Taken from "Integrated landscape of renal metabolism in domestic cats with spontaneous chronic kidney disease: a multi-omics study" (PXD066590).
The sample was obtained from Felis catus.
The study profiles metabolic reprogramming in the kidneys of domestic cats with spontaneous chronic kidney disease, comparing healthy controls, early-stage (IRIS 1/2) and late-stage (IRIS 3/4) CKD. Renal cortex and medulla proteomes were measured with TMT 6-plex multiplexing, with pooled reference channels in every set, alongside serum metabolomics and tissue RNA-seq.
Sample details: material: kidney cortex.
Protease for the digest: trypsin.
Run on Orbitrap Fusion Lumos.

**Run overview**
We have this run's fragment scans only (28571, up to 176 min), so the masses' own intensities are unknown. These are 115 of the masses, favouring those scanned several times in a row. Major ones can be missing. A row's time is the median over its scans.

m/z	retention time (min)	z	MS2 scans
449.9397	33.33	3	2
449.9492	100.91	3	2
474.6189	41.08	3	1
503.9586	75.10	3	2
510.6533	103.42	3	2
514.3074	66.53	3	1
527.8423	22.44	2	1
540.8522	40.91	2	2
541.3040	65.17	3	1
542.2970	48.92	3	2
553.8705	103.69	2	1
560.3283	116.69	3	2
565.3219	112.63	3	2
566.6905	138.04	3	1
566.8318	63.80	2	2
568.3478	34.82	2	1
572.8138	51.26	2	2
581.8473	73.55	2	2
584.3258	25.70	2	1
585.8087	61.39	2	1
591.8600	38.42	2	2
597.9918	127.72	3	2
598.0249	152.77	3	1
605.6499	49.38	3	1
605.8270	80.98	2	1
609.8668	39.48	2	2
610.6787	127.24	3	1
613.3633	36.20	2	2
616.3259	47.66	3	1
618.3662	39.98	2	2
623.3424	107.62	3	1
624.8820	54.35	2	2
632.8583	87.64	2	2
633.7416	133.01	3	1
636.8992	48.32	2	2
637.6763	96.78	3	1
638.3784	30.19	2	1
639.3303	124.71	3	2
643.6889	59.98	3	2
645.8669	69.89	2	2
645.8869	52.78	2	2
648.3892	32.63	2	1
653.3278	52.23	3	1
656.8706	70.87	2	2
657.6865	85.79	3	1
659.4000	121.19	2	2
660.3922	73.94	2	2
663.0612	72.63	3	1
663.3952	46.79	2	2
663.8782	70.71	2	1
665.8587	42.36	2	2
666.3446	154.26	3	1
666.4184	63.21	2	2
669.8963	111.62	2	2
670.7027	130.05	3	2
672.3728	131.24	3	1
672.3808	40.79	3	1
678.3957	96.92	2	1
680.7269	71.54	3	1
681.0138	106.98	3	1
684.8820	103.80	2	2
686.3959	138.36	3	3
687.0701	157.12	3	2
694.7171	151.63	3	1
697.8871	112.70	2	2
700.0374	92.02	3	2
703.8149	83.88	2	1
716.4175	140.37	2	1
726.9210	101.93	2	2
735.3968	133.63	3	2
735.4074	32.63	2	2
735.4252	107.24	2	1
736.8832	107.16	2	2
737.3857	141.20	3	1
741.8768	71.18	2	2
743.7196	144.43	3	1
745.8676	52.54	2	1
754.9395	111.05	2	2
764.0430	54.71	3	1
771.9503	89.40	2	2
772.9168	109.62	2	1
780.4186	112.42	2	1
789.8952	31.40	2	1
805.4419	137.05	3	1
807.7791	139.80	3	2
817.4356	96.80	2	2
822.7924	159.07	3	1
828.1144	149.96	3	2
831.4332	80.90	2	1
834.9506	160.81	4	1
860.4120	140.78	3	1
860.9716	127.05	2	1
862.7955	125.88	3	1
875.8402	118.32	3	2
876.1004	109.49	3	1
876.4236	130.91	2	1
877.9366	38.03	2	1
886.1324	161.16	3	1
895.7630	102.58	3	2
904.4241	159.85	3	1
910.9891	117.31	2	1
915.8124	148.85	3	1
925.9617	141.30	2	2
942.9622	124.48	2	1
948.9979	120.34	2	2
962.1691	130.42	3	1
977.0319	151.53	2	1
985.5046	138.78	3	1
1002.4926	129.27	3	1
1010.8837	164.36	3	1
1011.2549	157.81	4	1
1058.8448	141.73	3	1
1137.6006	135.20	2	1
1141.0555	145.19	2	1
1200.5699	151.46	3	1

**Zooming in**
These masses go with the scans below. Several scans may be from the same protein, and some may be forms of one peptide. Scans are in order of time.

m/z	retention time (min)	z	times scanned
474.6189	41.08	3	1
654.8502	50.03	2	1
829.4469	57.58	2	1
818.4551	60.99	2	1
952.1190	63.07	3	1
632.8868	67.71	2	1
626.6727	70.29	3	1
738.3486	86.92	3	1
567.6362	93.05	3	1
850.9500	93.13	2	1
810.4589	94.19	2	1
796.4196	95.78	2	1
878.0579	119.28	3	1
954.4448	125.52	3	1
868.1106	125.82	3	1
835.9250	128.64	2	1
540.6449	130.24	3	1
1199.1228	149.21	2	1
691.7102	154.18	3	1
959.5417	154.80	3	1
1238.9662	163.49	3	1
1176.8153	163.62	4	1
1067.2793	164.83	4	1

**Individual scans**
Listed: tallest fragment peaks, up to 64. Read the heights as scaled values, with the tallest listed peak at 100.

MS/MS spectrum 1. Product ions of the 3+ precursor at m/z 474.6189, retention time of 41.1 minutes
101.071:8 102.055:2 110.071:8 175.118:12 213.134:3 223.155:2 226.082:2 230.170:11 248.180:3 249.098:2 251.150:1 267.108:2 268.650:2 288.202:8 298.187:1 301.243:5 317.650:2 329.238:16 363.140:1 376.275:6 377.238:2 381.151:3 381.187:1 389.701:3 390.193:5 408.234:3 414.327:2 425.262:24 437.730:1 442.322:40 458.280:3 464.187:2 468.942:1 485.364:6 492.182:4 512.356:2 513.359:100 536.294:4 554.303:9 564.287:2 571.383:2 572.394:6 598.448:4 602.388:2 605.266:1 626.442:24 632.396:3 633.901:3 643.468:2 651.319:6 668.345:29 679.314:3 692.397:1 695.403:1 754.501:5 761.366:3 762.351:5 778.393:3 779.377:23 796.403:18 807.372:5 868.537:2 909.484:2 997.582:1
What each peak is:
* 175.12 = y1
* 288.20 = y2
* 425.26 = y3
* 213.13 = y3^2+
* 554.30 = y4
* 668.35 = y5
* 796.40 = y6
* 909.48 = y7
* 329.24 = b1
* 442.32 = b2
* 513.36 = b3
* 626.44 = b4
* 754.50 = b5
* 868.54 = b6
* 997.58 = b7
* 408.23 = y3-NH3
* 536.29 = y4-H2O
* 268.65 = y4-H2O^2+
* 651.32 = y5-NH3
* 778.39 = y6-H2O
* 779.38 = y6-NH3
* 389.70 = y6-H2O^2+
* 390.19 = y6-NH3^2+
* 301.24 = a1
* 414.33 = a2
* 485.36 = a3
* 598.45 = a4
* 468.94 = parent-NH3^3+
* 223.16 = int(HI-CO)
* 249.10 = int(EH-H2O)
* 251.15 = int(HI)
* 267.11 = int(EH)
* 363.14 = int(NEH-H2O)
* 381.15 = int(NEH)
* 101.07 = Imm-Q
* 102.06 = Imm-E
* 110.07 = Imm-H
* 230.17 = whole tag
Putative peptide: [TMT6plex]-VLAIQNEHIR
Match confidence: 0.99

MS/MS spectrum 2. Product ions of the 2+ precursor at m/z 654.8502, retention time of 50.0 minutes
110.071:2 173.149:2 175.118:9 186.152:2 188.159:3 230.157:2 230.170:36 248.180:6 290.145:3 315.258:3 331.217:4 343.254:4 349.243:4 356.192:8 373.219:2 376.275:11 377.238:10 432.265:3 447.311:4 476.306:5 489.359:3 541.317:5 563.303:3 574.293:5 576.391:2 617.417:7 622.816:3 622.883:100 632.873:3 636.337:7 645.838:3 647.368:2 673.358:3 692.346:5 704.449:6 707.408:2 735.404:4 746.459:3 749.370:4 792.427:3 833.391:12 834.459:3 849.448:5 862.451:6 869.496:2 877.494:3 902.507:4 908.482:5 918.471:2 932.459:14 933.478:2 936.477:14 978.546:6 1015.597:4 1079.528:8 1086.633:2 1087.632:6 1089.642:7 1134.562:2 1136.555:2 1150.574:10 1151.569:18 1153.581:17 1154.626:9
What each peak is:
* 175.12 = y1
* 373.22 = y3
* 574.29 = y6
* 673.36 = y7
* 833.39 = y8
* 932.46 = y9
* 377.24 = b1
* 476.31 = b2
* 636.34 = b3
* 735.40 = b4
* 792.43 = b5
* 849.45 = b6
* 936.48 = b7
* 356.19 = y3-NH3
* 918.47 = b7-H2O
* 349.24 = a1
* 707.41 = a4
* 908.48 = a7
* 645.84 = parent-H2O^2+
* 230.17 = whole tag
Putative peptide: [TMT6plex]-FVC[Carbamidomethyl]VGGSPTR
Match confidence: 0.99

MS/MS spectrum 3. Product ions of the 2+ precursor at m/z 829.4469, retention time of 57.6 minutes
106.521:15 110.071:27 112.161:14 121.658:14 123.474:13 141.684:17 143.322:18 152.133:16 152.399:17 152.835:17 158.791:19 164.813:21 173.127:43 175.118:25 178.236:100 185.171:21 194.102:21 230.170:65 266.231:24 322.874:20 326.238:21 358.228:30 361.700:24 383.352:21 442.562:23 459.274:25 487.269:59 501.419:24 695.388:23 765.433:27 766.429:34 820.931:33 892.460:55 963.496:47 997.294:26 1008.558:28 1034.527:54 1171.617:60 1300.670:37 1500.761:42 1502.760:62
What each peak is:
* 175.12 = y1
* 695.39 = y7
* 766.43 = y8
* 1008.56 = y10
* 1300.67 = y12
* 358.23 = b1
* 487.27 = b2
* 892.46 = b5
* 963.50 = b6
* 1034.53 = b7
* 459.27 = a2
* 820.93 = parent-NH3^2+
* 110.07 = Imm-H
* 230.17 = whole tag
Putative peptide: [TMT6plex]-QEYLEAAHAAGIR
Match confidence: 0.99

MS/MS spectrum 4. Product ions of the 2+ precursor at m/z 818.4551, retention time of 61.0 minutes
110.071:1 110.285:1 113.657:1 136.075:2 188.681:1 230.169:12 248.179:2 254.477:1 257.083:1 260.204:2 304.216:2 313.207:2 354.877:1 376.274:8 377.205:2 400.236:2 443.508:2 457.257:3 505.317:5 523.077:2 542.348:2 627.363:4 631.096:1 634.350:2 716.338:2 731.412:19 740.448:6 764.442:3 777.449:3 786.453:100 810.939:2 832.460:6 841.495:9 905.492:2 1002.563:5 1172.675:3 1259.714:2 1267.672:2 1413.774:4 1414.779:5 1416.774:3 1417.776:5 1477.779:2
What each peak is:
* 376.27 = y1
* 505.32 = y2
* 731.41 = y4
* 832.46 = y5
* 1172.68 = y9
* 1259.71 = y10
* 377.21 = b1
* 634.35 = b4
* 905.49 = b7
* 400.24 = b2-CH4SO
* 457.26 = b3-CH4SO
* 627.36 = b5-CH4SO
* 740.45 = b6-CH4SO
* 841.50 = b7-CH4SO
* 786.45 = parent-CH4SO^2+
* 230.17 = whole tag
Putative peptide: [TMT6plex]-M[Oxidation]SGLGLTPEEK[TMT6plex]
Match confidence: 0.99

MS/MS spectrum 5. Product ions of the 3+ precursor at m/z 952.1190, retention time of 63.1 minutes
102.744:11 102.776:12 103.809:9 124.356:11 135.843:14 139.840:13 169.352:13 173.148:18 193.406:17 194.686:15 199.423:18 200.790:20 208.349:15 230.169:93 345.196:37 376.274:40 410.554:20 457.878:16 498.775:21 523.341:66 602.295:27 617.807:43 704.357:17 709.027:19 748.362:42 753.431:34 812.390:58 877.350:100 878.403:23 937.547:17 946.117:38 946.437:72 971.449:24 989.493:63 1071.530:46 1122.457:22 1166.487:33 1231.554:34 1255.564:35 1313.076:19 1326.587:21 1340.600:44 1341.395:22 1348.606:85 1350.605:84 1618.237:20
What each peak is:
* 376.27 = y1
* 523.34 = y2
* 753.43 = y4
* 1071.53 = y7
* 1231.55 = y8
* 989.49 = y12^2+
* 1255.56 = y16^2+
* 345.20 = b1
* 602.30 = b3
* 877.35 = b5
* 617.81 = b6^2+
* 748.36 = b8^2+
* 812.39 = b9^2+
* 946.12 = parent-H2O^3+
* 946.44 = parent-NH3^3+
* 230.17 = whole tag
Putative peptide: [TMT6plex]-DQEC[Carbamidomethyl]DK[TMT6plex]FNQC[Carbamidomethyl]GTC[Carbamidomethyl]TEFK[TMT6plex]
Match confidence: 0.99

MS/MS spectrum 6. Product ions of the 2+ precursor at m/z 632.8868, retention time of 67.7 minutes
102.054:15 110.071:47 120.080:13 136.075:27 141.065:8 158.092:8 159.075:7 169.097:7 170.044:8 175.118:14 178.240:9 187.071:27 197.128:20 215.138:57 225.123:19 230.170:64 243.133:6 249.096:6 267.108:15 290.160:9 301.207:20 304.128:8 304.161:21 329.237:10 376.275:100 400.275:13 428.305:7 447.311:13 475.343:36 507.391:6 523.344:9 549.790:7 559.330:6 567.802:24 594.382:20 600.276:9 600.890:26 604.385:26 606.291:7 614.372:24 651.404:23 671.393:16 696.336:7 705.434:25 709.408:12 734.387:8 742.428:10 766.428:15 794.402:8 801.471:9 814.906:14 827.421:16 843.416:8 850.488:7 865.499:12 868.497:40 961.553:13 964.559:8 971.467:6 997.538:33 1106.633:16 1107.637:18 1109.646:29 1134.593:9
What each peak is:
* 376.28 = y1
* 523.34 = y2
* 594.38 = y3
* 865.50 = y6
* 329.24 = b1
* 400.28 = b2
* 671.39 = b5
* 742.43 = b6
* 120.08 = Imm-F
* 230.17 = whole tag
Putative peptide: [TMT6plex]-VAPSSAFK[TMT6plex]
Match confidence: 0.55
Other candidates: something unlisted (0.45)

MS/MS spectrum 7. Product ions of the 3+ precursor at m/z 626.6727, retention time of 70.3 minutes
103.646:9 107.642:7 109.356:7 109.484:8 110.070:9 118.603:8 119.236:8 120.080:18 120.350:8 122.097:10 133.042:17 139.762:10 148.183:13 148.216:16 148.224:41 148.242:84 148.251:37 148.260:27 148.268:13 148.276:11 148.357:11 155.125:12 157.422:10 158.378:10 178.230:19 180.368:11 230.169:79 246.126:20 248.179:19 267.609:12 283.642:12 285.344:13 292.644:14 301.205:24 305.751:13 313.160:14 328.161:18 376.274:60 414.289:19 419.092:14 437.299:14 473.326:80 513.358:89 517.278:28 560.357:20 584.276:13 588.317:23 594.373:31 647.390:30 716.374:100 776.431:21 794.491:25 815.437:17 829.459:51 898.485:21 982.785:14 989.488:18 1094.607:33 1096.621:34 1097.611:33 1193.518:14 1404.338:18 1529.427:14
What each peak is:
* 376.27 = y1
* 473.33 = y2
* 560.36 = y3
* 647.39 = y4
* 776.43 = y5
* 301.21 = b1
* 517.28 = b3
* 588.32 = b4
* 716.37 = b5
* 829.46 = b6
* 989.49 = b7
* 133.04 = Imm-C(cam)
* 230.17 = whole tag
Putative peptide: [TMT6plex]-ATDAQLC[Carbamidomethyl]LESSPK[TMT6plex]
Match confidence: 0.99

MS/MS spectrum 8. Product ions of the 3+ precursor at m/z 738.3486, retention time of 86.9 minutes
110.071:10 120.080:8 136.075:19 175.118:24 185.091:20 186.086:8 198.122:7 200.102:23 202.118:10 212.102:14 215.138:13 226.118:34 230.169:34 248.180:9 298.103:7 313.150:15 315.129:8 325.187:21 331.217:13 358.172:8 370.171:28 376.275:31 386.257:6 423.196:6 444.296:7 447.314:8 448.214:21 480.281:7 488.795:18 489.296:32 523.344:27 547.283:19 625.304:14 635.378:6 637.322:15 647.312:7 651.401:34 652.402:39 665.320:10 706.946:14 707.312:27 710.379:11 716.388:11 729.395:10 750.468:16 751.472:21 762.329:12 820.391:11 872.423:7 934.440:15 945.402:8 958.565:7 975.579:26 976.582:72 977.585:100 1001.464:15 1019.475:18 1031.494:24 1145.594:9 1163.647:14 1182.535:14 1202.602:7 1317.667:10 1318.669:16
What each peak is:
* 175.12 = y1
* 448.21 = y4
* 547.28 = y5
* 707.31 = y6
* 820.39 = y7
* 934.44 = y8
* 1031.49 = y9
* 665.32 = b6
* 1019.48 = b10
* 1182.54 = b11
* 647.31 = b6-H2O
* 872.42 = b9-H2O
* 1001.46 = b10-H2O
* 215.14 = a2
* 226.12 = int(PGA)
* 325.19 = int(PNI)
* 423.20 = int(GLDH)
* 110.07 = Imm-H
* 136.08 = Imm-Y
Putative peptide: ELGLDHPGAEYPNIC[Carbamidomethyl]VGTDR
Match confidence: 0.90

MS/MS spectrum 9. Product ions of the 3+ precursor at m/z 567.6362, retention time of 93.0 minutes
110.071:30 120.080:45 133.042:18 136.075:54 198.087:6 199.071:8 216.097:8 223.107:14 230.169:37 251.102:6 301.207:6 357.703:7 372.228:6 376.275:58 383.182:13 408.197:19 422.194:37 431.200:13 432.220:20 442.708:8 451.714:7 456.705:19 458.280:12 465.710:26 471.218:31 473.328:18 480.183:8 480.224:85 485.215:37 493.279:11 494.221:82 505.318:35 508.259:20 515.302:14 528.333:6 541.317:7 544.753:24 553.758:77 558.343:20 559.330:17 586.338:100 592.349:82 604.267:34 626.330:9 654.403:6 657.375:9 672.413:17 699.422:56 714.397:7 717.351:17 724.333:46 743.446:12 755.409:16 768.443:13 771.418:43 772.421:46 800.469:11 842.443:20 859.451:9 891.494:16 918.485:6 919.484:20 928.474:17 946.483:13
What each peak is:
* 376.28 = y1
* 505.32 = y2
* 592.35 = y3
* 755.41 = y4
* 842.44 = y5
* 458.28 = b2
* 515.30 = b3
* 586.34 = b4
* 699.42 = b5
* 859.45 = b6
* 946.48 = b7
* 928.47 = b7-H2O
* 558.34 = a4
* 918.49 = a7
* 133.04 = Imm-C(cam)
* 136.08 = Imm-Y
* 230.17 = whole tag
Putative peptide: [TMT6plex]-LDGALC[Carbamidomethyl]SYSEK[TMT6plex]
Match confidence: 0.99

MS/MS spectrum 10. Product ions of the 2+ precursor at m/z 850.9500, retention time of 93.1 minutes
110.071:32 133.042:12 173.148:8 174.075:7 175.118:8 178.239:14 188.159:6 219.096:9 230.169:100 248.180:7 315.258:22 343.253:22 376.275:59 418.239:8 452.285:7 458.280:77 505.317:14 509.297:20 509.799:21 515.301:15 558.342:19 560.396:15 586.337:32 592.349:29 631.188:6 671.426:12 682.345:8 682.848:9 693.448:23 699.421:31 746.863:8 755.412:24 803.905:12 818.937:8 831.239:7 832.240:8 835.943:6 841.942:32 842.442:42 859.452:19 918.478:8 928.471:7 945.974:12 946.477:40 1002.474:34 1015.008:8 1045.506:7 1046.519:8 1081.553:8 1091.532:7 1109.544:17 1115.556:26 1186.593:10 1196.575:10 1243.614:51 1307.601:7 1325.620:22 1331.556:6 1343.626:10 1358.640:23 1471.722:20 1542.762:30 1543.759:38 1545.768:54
Same neutral mass as scan 9, at another charge and at about the same time. The peaks in common include that scan's b5, b6, b7, y1, y2, y3, y4 and y5.
What each peak is:
* 376.28 = y1
* 505.32 = y2
* 592.35 = y3
* 755.41 = y4
* 842.44 = y5
* 1002.47 = y6
* 1115.56 = y7
* 1186.59 = y8
* 1243.61 = y9
* 1358.64 = y10
* 343.25 = b1
* 458.28 = b2
* 515.30 = b3
* 586.34 = b4
* 699.42 = b5
* 859.45 = b6
* 946.48 = b7
* 1109.54 = b8
* 1196.58 = b9
* 1325.62 = b10
* 928.47 = b7-H2O
* 1091.53 = b8-H2O
* 1307.60 = b10-H2O
* 315.26 = a1
* 558.34 = a4
* 671.43 = a5
* 1081.55 = a8
* 841.94 = parent-H2O^2+
* 133.04 = Imm-C(cam)
* 230.17 = whole tag
Putative peptide: [TMT6plex]-LDGALC[Carbamidomethyl]SYSEK[TMT6plex]
Match confidence: 0.99

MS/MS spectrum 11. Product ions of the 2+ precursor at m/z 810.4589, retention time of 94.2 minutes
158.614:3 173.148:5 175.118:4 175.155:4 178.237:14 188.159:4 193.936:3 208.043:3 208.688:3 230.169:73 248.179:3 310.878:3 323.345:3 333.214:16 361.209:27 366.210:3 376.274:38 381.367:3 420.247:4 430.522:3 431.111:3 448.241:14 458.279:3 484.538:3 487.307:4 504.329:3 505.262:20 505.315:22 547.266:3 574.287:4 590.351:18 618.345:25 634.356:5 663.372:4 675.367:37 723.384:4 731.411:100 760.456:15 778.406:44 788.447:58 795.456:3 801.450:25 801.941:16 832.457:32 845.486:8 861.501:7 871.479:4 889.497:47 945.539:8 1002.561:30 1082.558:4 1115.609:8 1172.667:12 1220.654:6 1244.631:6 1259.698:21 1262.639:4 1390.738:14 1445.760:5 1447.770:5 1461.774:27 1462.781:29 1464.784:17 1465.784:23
Relative to scan 4, the neutral mass is about 15.99 Da lighter. Shared peaks include scan 4's y1, y2, y4, y5, y9 and y10. Shifted by that mass: that scan's b1 to 361.21, b4 to 618.35, b7 to 889.50.
What each peak is:
* 376.27 = y1
* 505.32 = y2
* 634.36 = y3
* 731.41 = y4
* 832.46 = y5
* 945.54 = y6
* 1002.56 = y7
* 1172.67 = y9
* 1259.70 = y10
* 361.21 = b1
* 448.24 = b2
* 505.26 = b3
* 618.35 = b4
* 675.37 = b5
* 788.45 = b6
* 889.50 = b7
* 1244.63 = b10
* 487.31 = y2-H2O
* 871.48 = b7-H2O
* 333.21 = a1
* 420.25 = a2
* 590.35 = a4
* 760.46 = a6
* 861.50 = a7
* 801.45 = parent-H2O^2+
* 801.94 = parent-NH3^2+
* 230.17 = whole tag
Putative peptide: [TMT6plex]-MSGLGLTPEEK[TMT6plex]
Match confidence: 0.99

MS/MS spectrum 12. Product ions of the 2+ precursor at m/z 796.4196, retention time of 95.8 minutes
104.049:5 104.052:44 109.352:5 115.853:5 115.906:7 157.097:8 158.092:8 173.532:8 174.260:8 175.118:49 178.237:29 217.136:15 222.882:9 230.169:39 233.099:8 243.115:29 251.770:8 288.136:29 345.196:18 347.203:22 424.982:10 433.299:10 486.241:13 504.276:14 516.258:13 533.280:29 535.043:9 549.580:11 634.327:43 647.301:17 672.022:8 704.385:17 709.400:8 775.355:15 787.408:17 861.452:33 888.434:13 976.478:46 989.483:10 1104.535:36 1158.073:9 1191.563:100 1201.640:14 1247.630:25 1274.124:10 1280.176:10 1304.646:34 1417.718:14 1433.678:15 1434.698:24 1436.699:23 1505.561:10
What each peak is:
* 175.12 = y1
* 504.28 = y4
* 704.39 = y6
* 1247.63 = y11
* 345.20 = b1
* 516.26 = b3
* 647.30 = b4
* 775.36 = b5
* 888.43 = b6
* 989.48 = b7
* 1201.64 = b9
* 1417.72 = b11
* 158.09 = y1-NH3
* 787.41 = parent-H2O^2+
* 104.05 = Imm-M
* 230.17 = whole tag
Putative peptide: [TMT6plex]-DGNMQLTVLTDR
Match confidence: 0.99

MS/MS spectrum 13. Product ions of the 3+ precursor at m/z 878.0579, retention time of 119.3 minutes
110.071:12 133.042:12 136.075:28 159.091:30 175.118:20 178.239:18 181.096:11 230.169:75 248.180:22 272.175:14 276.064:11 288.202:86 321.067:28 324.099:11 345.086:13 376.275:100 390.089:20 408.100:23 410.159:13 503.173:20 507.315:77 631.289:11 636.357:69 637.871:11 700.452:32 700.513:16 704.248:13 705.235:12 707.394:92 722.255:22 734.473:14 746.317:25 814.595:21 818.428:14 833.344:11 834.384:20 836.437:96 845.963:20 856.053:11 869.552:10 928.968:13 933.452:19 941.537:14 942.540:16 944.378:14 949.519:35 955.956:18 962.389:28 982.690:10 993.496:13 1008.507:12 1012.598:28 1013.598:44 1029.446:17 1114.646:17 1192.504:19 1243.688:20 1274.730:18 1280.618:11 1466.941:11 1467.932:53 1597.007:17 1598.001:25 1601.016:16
What each peak is:
* 376.28 = y1
* 507.32 = y2
* 636.36 = y3
* 707.39 = y4
* 836.44 = y5
* 949.52 = y6
* 1280.62 = y9
* 955.96 = y14^2+
* 321.07 = b2
* 408.10 = b3
* 722.26 = b6
* 1029.45 = b9
* 1192.50 = b10
* 818.43 = y5-H2O
* 390.09 = b3-H2O
* 503.17 = b4-H2O
* 704.25 = b6-H2O
* 705.24 = b6-NH3
* 133.04 = a1
* 276.06 = int(C[Carbamidomethyl]D)
* 324.10 = int(YC[Carbamidomethyl])
* 631.29 = int(PPLYC[Carbamidomethyl])
* 746.32 = int(PPLYC[Carbamidomethyl]D)
* 136.08 = Imm-Y
* 230.17 = whole tag
Putative peptide: C[Carbamidomethyl]C[Carbamidomethyl]SINSPPLYC[Carbamidomethyl]DSEIEAEMK[TMT6plex]
Match confidence: 0.99

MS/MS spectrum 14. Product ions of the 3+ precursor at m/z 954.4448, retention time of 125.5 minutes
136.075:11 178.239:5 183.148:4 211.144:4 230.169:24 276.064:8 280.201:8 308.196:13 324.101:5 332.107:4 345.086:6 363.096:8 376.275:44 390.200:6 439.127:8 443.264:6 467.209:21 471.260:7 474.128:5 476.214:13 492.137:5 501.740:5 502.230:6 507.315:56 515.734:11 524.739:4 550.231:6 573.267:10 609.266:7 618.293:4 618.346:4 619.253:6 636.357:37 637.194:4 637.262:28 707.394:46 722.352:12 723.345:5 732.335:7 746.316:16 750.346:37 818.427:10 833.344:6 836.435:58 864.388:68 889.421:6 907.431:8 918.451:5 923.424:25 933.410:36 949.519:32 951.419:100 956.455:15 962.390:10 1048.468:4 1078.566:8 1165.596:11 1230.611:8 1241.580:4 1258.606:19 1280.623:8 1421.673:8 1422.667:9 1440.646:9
Relative to scan 13, this peptide measures about 229.16 Da heavier. Recurring here: that scan's y1, y2, y3, y4, y5, y6 and y9. Shifted by that mass: scan 13's b2 to 550.23, b3 to 637.26, b6 to 951.42, b9 to 1258.61, b10 to 1421.67.
What each peak is:
* 376.28 = y1
* 507.32 = y2
* 636.36 = y3
* 707.39 = y4
* 836.44 = y5
* 949.52 = y6
* 1078.57 = y7
* 1165.60 = y8
* 1280.62 = y9
* 1440.65 = y10
* 907.43 = y13^2+
* 390.20 = b1
* 550.23 = b2
* 637.26 = b3
* 750.35 = b4
* 864.39 = b5
* 951.42 = b6
* 1048.47 = b7
* 1258.61 = b9
* 1421.67 = b10
* 618.35 = y3-H2O
* 818.43 = y5-H2O
* 619.25 = b3-H2O
* 732.34 = b4-H2O
* 933.41 = b6-H2O
* 1241.58 = b9-NH3
* 609.27 = a3
* 722.35 = a4
* 923.42 = a6
* 1230.61 = a9
* 183.15 = int(PL-CO)
* 211.14 = int(PL)
* 276.06 = int(C[Carbamidomethyl]D)
* 308.20 = int(PPL)
* 324.10 = int(YC[Carbamidomethyl])
* 332.11 = int(DSE)
* 345.09 = int(C[Carbamidomethyl]DS-H2O)
* 363.10 = int(C[Carbamidomethyl]DS)
* 439.13 = int(YC[Carbamidomethyl]D)
* 471.26 = int(PPLY)
* 492.14 = int(C[Carbamidomethyl]DSE)
* 746.32 = int(PPLYC[Carbamidomethyl]D)
* 136.08 = Imm-Y
* 230.17 = whole tag
* 1422.67 = b10 M+1
Putative peptide: [TMT6plex]-C[Carbamidomethyl]C[Carbamidomethyl]SINSPPLYC[Carbamidomethyl]DSEIEAEMK[TMT6plex]
Match confidence: 0.99

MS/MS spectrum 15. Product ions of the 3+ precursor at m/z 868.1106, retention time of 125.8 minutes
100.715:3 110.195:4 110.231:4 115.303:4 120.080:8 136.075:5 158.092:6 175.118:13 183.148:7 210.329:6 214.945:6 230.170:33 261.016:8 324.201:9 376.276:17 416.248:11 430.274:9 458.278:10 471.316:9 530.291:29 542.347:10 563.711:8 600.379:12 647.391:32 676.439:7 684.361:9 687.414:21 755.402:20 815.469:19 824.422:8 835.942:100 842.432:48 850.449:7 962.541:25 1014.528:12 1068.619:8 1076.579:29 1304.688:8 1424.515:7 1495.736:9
What each peak is:
* 175.12 = y1
* 430.27 = y4
* 600.38 = y6
* 687.41 = y7
* 815.47 = y8
* 962.54 = y9
* 1076.58 = y10
* 1304.69 = y12
* 416.25 = b1
* 530.29 = b2
* 684.36 = b4
* 755.40 = b5
* 842.43 = b6
* 158.09 = y1-NH3
* 824.42 = b6-H2O
* 120.08 = Imm-F
* 230.17 = whole tag
Putative peptide: [TMT6plex]-WNPGASPSNTGEVNFQSGIIAAR
Match confidence: 0.99

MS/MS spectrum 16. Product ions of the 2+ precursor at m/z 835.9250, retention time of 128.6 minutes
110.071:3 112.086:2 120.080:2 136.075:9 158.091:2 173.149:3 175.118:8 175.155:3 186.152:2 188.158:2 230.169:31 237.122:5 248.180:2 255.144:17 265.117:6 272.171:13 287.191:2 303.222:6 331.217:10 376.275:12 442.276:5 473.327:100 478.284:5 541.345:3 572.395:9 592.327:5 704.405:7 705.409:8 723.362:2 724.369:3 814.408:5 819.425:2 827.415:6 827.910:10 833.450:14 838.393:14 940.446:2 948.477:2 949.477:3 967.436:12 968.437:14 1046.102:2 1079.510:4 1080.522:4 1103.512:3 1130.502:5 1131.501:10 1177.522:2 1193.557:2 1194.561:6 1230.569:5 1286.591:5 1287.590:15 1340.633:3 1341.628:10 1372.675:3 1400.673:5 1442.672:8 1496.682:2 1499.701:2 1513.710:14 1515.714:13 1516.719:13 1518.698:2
What each peak is:
* 175.12 = y1
* 272.17 = y2
* 442.28 = y4
* 541.35 = y5
* 704.41 = y6
* 833.45 = y7
* 948.48 = y8
* 1079.51 = y9
* 1193.56 = y10
* 1340.63 = y11
* 331.22 = b1
* 478.28 = b2
* 592.33 = b3
* 723.36 = b4
* 838.39 = b5
* 967.44 = b6
* 1130.50 = b7
* 1286.59 = b9
* 158.09 = y1-NH3
* 255.14 = y2-NH3
* 303.22 = a1
* 827.42 = parent-NH3^2+
* 112.09 = Imm-R-NH3
* 120.08 = Imm-F
* 136.08 = Imm-Y
* 230.17 = whole tag
* 827.91 = parent-NH3^2+ M+1
* 949.48 = y8 M+1
* 968.44 = b6 M+1
* 1080.52 = y9 M+1
Putative peptide: [TMT6plex]-TFNMDEYVGLPR
Match confidence: 0.99

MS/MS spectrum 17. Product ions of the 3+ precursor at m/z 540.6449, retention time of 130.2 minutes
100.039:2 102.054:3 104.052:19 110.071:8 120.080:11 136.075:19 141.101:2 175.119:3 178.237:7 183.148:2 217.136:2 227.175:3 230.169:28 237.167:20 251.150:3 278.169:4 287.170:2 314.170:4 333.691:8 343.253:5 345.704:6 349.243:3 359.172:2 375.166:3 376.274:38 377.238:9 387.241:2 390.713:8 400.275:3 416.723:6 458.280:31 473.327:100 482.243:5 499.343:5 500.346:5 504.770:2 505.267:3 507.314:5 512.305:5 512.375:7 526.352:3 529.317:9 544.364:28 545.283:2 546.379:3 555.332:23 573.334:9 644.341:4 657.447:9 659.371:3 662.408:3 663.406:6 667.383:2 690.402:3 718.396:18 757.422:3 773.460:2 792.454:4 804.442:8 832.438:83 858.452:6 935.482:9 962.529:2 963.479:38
What each peak is:
* 376.27 = y1
* 473.33 = y2
* 237.17 = y2^2+
* 544.36 = y3
* 657.45 = y4
* 343.25 = b1
* 458.28 = b2
* 555.33 = b3
* 718.40 = b4
* 832.44 = b5
* 963.48 = b6
* 526.35 = y3-H2O
* 690.40 = a4
* 804.44 = a5
* 935.48 = a6
* 359.17 = int(NML)
* 375.17 = int(PYN)
* 104.05 = Imm-M
* 136.08 = Imm-Y
* 230.17 = whole tag
Putative peptide: [TMT6plex]-LDPYNMLAPK[TMT6plex]
Match confidence: 0.99

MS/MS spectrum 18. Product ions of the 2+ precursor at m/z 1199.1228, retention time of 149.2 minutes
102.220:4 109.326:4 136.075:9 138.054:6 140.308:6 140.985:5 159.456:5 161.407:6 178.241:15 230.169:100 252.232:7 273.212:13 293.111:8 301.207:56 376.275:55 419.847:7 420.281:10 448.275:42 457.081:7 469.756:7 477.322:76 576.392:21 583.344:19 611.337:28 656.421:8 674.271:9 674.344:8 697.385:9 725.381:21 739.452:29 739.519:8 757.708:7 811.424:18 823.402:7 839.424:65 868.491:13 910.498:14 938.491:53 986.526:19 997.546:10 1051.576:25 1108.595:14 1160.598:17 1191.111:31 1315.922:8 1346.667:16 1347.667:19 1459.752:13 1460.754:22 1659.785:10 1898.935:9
What each peak is:
* 376.28 = y1
* 477.32 = y2
* 576.39 = y3
* 739.45 = y4
* 868.49 = y5
* 997.55 = y6
* 1160.60 = y7
* 1346.67 = y9
* 1459.75 = y10
* 301.21 = b1
* 448.28 = b2
* 611.34 = b3
* 725.38 = b4
* 839.42 = b5
* 938.49 = b6
* 1051.58 = b7
* 1108.60 = b8
* 273.21 = a1
* 420.28 = a2
* 583.34 = a3
* 697.39 = a4
* 811.42 = a5
* 910.50 = a6
* 293.11 = int(EY)
* 136.08 = Imm-Y
* 230.17 = whole tag
* 1347.67 = y9 M+1
* 1460.75 = y10 M+1
Putative peptide: [TMT6plex]-AFYNNVLGEYEEYVTK[TMT6plex]
Match confidence: 0.99

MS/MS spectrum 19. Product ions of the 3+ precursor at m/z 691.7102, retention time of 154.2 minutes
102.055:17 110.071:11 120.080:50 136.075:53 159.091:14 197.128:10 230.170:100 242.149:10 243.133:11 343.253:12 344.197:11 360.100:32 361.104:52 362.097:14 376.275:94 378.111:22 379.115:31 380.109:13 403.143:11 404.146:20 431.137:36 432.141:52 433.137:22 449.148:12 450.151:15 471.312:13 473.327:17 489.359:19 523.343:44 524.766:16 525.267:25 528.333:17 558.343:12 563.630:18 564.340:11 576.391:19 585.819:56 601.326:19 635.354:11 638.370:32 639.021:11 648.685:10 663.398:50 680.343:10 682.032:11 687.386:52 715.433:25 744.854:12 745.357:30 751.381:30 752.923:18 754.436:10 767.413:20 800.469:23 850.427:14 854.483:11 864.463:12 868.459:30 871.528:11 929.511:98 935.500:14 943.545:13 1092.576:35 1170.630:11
What each peak is:
* 376.28 = y1
* 523.34 = y2
* 638.37 = y3
* 767.41 = y4
* 868.46 = y5
* 343.25 = b1
* 558.34 = b3
* 687.39 = b4
* 800.47 = b5
* 929.51 = b6
* 1092.58 = b7
* 102.06 = Imm-E
* 120.08 = Imm-F
* 136.08 = Imm-Y
* 230.17 = whole tag
Putative peptide: [TMT6plex]-LSQELEYLTEDFK[TMT6plex]
Match confidence: 0.99

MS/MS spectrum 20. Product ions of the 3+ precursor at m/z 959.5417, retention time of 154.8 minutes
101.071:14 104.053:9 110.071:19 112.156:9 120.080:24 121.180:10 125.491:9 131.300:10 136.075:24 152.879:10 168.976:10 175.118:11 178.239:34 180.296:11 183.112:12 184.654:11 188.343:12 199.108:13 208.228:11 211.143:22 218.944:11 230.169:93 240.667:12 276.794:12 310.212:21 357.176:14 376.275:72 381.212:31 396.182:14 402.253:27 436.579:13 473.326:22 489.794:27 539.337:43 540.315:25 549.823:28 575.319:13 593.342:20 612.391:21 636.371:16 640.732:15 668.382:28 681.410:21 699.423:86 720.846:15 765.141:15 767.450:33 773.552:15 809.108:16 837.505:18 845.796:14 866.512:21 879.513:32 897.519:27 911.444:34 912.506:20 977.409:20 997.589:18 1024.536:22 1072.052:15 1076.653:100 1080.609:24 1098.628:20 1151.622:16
What each peak is:
* 376.28 = y1
* 539.34 = y2
* 668.38 = y3
* 767.45 = y4
* 866.51 = y5
* 1076.65 = y7
* 402.25 = b2
* 612.39 = b4
* 699.42 = b5
* 897.52 = b7
* 879.51 = b7-H2O
* 310.21 = int(VPL)
* 104.05 = Imm-M
* 136.08 = Imm-Y
* 230.17 = whole tag
Putative peptide: [TMT6plex]-ATPLSPTVTLSMSADVPLVVEYK[TMT6plex]
Match confidence: 0.99

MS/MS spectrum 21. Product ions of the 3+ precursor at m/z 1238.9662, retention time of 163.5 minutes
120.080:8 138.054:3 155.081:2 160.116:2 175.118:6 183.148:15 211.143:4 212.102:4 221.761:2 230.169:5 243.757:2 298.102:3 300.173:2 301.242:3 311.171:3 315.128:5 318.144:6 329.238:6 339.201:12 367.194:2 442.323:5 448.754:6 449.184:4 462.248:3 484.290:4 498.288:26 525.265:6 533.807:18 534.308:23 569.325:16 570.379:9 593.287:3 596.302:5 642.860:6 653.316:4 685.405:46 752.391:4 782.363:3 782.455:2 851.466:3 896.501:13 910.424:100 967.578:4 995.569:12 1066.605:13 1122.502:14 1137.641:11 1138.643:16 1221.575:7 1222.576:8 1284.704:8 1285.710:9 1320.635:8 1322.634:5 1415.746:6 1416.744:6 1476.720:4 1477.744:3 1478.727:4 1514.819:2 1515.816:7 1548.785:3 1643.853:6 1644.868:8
What each peak is:
* 175.12 = y1
* 462.25 = y4
* 593.29 = y5
* 910.42 = y8
* 1122.50 = y10
* 1221.58 = y11
* 1320.64 = y12
* 1476.72 = y14
* 329.24 = b1
* 442.32 = b2
* 570.38 = b3
* 685.41 = b4
* 782.46 = b5
* 896.50 = b6
* 995.57 = b7
* 1066.61 = b8
* 1137.64 = b9
* 1284.70 = b10
* 1415.75 = b11
* 1514.82 = b12
* 1643.85 = b13
* 301.24 = a1
* 967.58 = a7
* 155.08 = int(PG)
* 183.15 = int(PI-CO)
* 211.14 = int(PI)
* 212.10 = int(PN)
* 311.17 = int(PNV)
* 315.13 = int(QGE)
* 318.14 = int(PGY)
* 339.20 = int(PIQ)
* 449.18 = int(PGYM)
* 525.27 = int(PIQGE)
* 596.30 = int(PIQGEA)
* 120.08 = Imm-F
* 230.17 = whole tag
* 1222.58 = y11 M+1
* 1285.71 = b10 M+1
* 1416.74 = b11 M+1
* 1644.87 = b13 M+1
Putative peptide: [TMT6plex]-VLQDPNVAAFMVEPIQGEAGVVVPDPGYMMGVR
Match confidence: 0.99

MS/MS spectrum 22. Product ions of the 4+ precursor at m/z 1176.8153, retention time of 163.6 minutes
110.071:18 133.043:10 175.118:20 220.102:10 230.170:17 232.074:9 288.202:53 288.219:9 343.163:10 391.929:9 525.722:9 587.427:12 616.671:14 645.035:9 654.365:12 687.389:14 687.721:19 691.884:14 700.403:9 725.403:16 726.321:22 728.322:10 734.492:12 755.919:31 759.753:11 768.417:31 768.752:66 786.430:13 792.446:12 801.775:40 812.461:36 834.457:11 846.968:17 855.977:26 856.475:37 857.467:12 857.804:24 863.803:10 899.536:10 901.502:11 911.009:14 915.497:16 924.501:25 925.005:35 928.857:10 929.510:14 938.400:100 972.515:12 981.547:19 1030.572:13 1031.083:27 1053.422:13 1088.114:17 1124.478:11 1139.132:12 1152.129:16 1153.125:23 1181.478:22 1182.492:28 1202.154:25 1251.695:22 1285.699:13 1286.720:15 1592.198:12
What each peak is:
* 175.12 = y1
* 288.20 = y2
* 726.32 = y5
* 938.40 = y7
* 1053.42 = y8
* 1124.48 = y9
* 1181.48 = y10
* 587.43 = b1
* 734.49 = b2
* 691.88 = b8^2+
* 755.92 = b9^2+
* 812.46 = b10^2+
* 855.98 = b11^2+
* 924.50 = b12^2+
* 616.67 = b12^3+
* 654.37 = b13^3+
* 1030.57 = b14^2+
* 687.39 = b14^3+
* 1088.11 = b15^2+
* 768.75 = b16^3+
* 1202.15 = b17^2+
* 801.78 = b17^3+
* 1251.70 = b18^2+
* 863.80 = b19^3+
* 901.50 = b20^3+
* 846.97 = b11-H2O^2+
* 915.50 = b12-H2O^2+
* 232.07 = int(AC[Carbamidomethyl])
* 110.07 = Imm-H
* 133.04 = Imm-C(cam)
* 230.17 = whole tag
* 687.72 = b14^3+ M+1
* 856.48 = b11^2+ M+1
* 925.01 = b12^2+ M+1
* 1182.49 = y10 M+1
Putative peptide: [TMT6plex]-K[TMT6plex]FPSSTFEQISHLVN[Deamidated]EVVSLTEAC[Carbamidomethyl]C[Carbamidomethyl]AEGADPDC[Carbamidomethyl]YDLR
Match confidence: 0.40
Other candidates: [TMT6plex]-K[TMT6plex]FPSSTFEQISHLVNEVVSLTEAC[Carbamidomethyl]C[Carbamidomethyl]AEGADPDC[Carbamidomethyl]YDLR selected as M+1 (0.30); something unlisted (0.30)
A deamidated peptide is hard to tell from a heavier isotope of the unmodified one.

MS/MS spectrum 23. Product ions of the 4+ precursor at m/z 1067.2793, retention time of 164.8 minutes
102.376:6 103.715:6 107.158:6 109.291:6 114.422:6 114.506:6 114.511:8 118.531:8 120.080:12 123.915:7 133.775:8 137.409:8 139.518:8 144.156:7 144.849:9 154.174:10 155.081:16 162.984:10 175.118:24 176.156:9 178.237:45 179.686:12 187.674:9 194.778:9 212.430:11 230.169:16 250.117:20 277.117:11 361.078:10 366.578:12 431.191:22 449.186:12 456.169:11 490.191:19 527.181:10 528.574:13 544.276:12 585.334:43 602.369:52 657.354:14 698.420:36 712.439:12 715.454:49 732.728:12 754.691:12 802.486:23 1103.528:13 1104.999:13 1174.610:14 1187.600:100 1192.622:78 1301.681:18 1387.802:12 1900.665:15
What each peak is:
* 175.12 = y1
* 585.33 = y5
* 698.42 = y6
* 1187.60 = y10
* 602.37 = b4
* 715.45 = b5
* 802.49 = b6
* 1192.62 = b10
* 1174.61 = b10-H2O
* 155.08 = int(GP)
* 277.12 = int(FE)
* 431.19 = int(PGFE)
* 449.19 = int(GPFM[Oxidation])
* 490.19 = int(PYND)
* 544.28 = int(PGFEI)
* 657.35 = int(PGFEII)
* 120.08 = Imm-F
* 230.17 = whole tag
Putative peptide: [TMT6plex]-TLSAISSSTDPTSYEGFGPFM[Oxidation]PGFEIIPYNDLPALER selected as M+1
Match confidence: 0.35
Other candidates: [TMT6plex]-TLSAISSSTDPTSYEGFGPFMP[Oxidation]GFEIIPYNDLPALER selected as M+1 (0.20); something unlisted (0.45)
Too few site-determining ions to place the modification firmly.

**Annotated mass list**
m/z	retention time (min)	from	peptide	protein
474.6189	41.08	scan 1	[TMT6plex]-VLAIQNEHIR	MAN2B1
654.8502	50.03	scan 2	[TMT6plex]-FVC[Carbamidomethyl]VGGSPTR	UPP1
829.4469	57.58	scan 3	[TMT6plex]-QEYLEAAHAAGIR	UPP1
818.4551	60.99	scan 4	[TMT6plex]-M[Oxidation]SGLGLTPEEK[TMT6plex]	AIFM1
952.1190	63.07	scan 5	[TMT6plex]-DQEC[Carbamidomethyl]DK[TMT6plex]FNQC[Carbamidomethyl]GTC[Carbamidomethyl]TEFK[TMT6plex]	CTSZ
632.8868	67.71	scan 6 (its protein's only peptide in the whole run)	[TMT6plex]-VAPSSAFK[TMT6plex] (uncertain)	Actin interacting protein 3-like C-terminal domain-containing protein (A0ABI7XN02), if the peptide is right (rests on one peptide)
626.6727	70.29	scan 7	[TMT6plex]-ATDAQLC[Carbamidomethyl]LESSPK[TMT6plex]	LRBA
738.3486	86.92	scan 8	ELGLDHPGAEYPNIC[Carbamidomethyl]VGTDR	UPP1
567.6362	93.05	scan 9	[TMT6plex]-LDGALC[Carbamidomethyl]SYSEK[TMT6plex]	UPP1
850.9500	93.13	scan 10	[TMT6plex]-LDGALC[Carbamidomethyl]SYSEK[TMT6plex]	UPP1
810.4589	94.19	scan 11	[TMT6plex]-MSGLGLTPEEK[TMT6plex]	AIFM1
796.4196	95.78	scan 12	[TMT6plex]-DGNMQLTVLTDR	MAN2B1
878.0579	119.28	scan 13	C[Carbamidomethyl]C[Carbamidomethyl]SINSPPLYC[Carbamidomethyl]DSEIEAEMK[TMT6plex]	Vitamin D-binding protein (A0ABI7XRM3)
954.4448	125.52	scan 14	[TMT6plex]-C[Carbamidomethyl]C[Carbamidomethyl]SINSPPLYC[Carbamidomethyl]DSEIEAEMK[TMT6plex]	Vitamin D-binding protein (A0ABI7XRM3)
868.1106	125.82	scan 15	[TMT6plex]-WNPGASPSNTGEVNFQSGIIAAR	AGL
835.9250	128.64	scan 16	[TMT6plex]-TFNMDEYVGLPR	GNPDA2
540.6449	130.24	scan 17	[TMT6plex]-LDPYNMLAPK[TMT6plex]	COX5B
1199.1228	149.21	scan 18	[TMT6plex]-AFYNNVLGEYEEYVTK[TMT6plex]	OAT
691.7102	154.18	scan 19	[TMT6plex]-LSQELEYLTEDFK[TMT6plex]	TPR
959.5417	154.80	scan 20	[TMT6plex]-ATPLSPTVTLSMSADVPLVVEYK[TMT6plex]	PCNA
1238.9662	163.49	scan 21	[TMT6plex]-VLQDPNVAAFMVEPIQGEAGVVVPDPGYMMGVR	OAT
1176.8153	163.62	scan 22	[TMT6plex]-K[TMT6plex]FPSSTFEQISHLVN[Deamidated]EVVSLTEAC[Carbamidomethyl]C[Carbamidomethyl]AEGADPDC[Carbamidomethyl]YDLR (only a guess)	Vitamin D-binding protein (A0ABI7XRM3), if the peptide is right
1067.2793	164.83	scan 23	[TMT6plex]-TLSAISSSTDPTSYEGFGPFM[Oxidation]PGFEIIPYNDLPALER selected as M+1 (only a guess)	OAT, if the peptide is right

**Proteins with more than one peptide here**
- Scans 1 and 12: 2 peptides of Lysosomal alpha-mannosidase (MAN2B1, O46432). These scans cover residues 602-611 and 784-795 of its 1007 residues.
- Scans 2, 3, 8, 9 and 10: 4 peptides of Uridine phosphorylase 1 (UPP1, A0ABI7XSI2). These scans cover residues 94-103, 114-133, 259-269 and 272-284 of its 355 residues.
- Scans 18 and 21: 2 peptides of Ornithine aminotransferase (OAT, A0ABI7WPF8). These scans cover residues 114-129 and 218-250 of its 439 residues. Scan 23 may belong here too.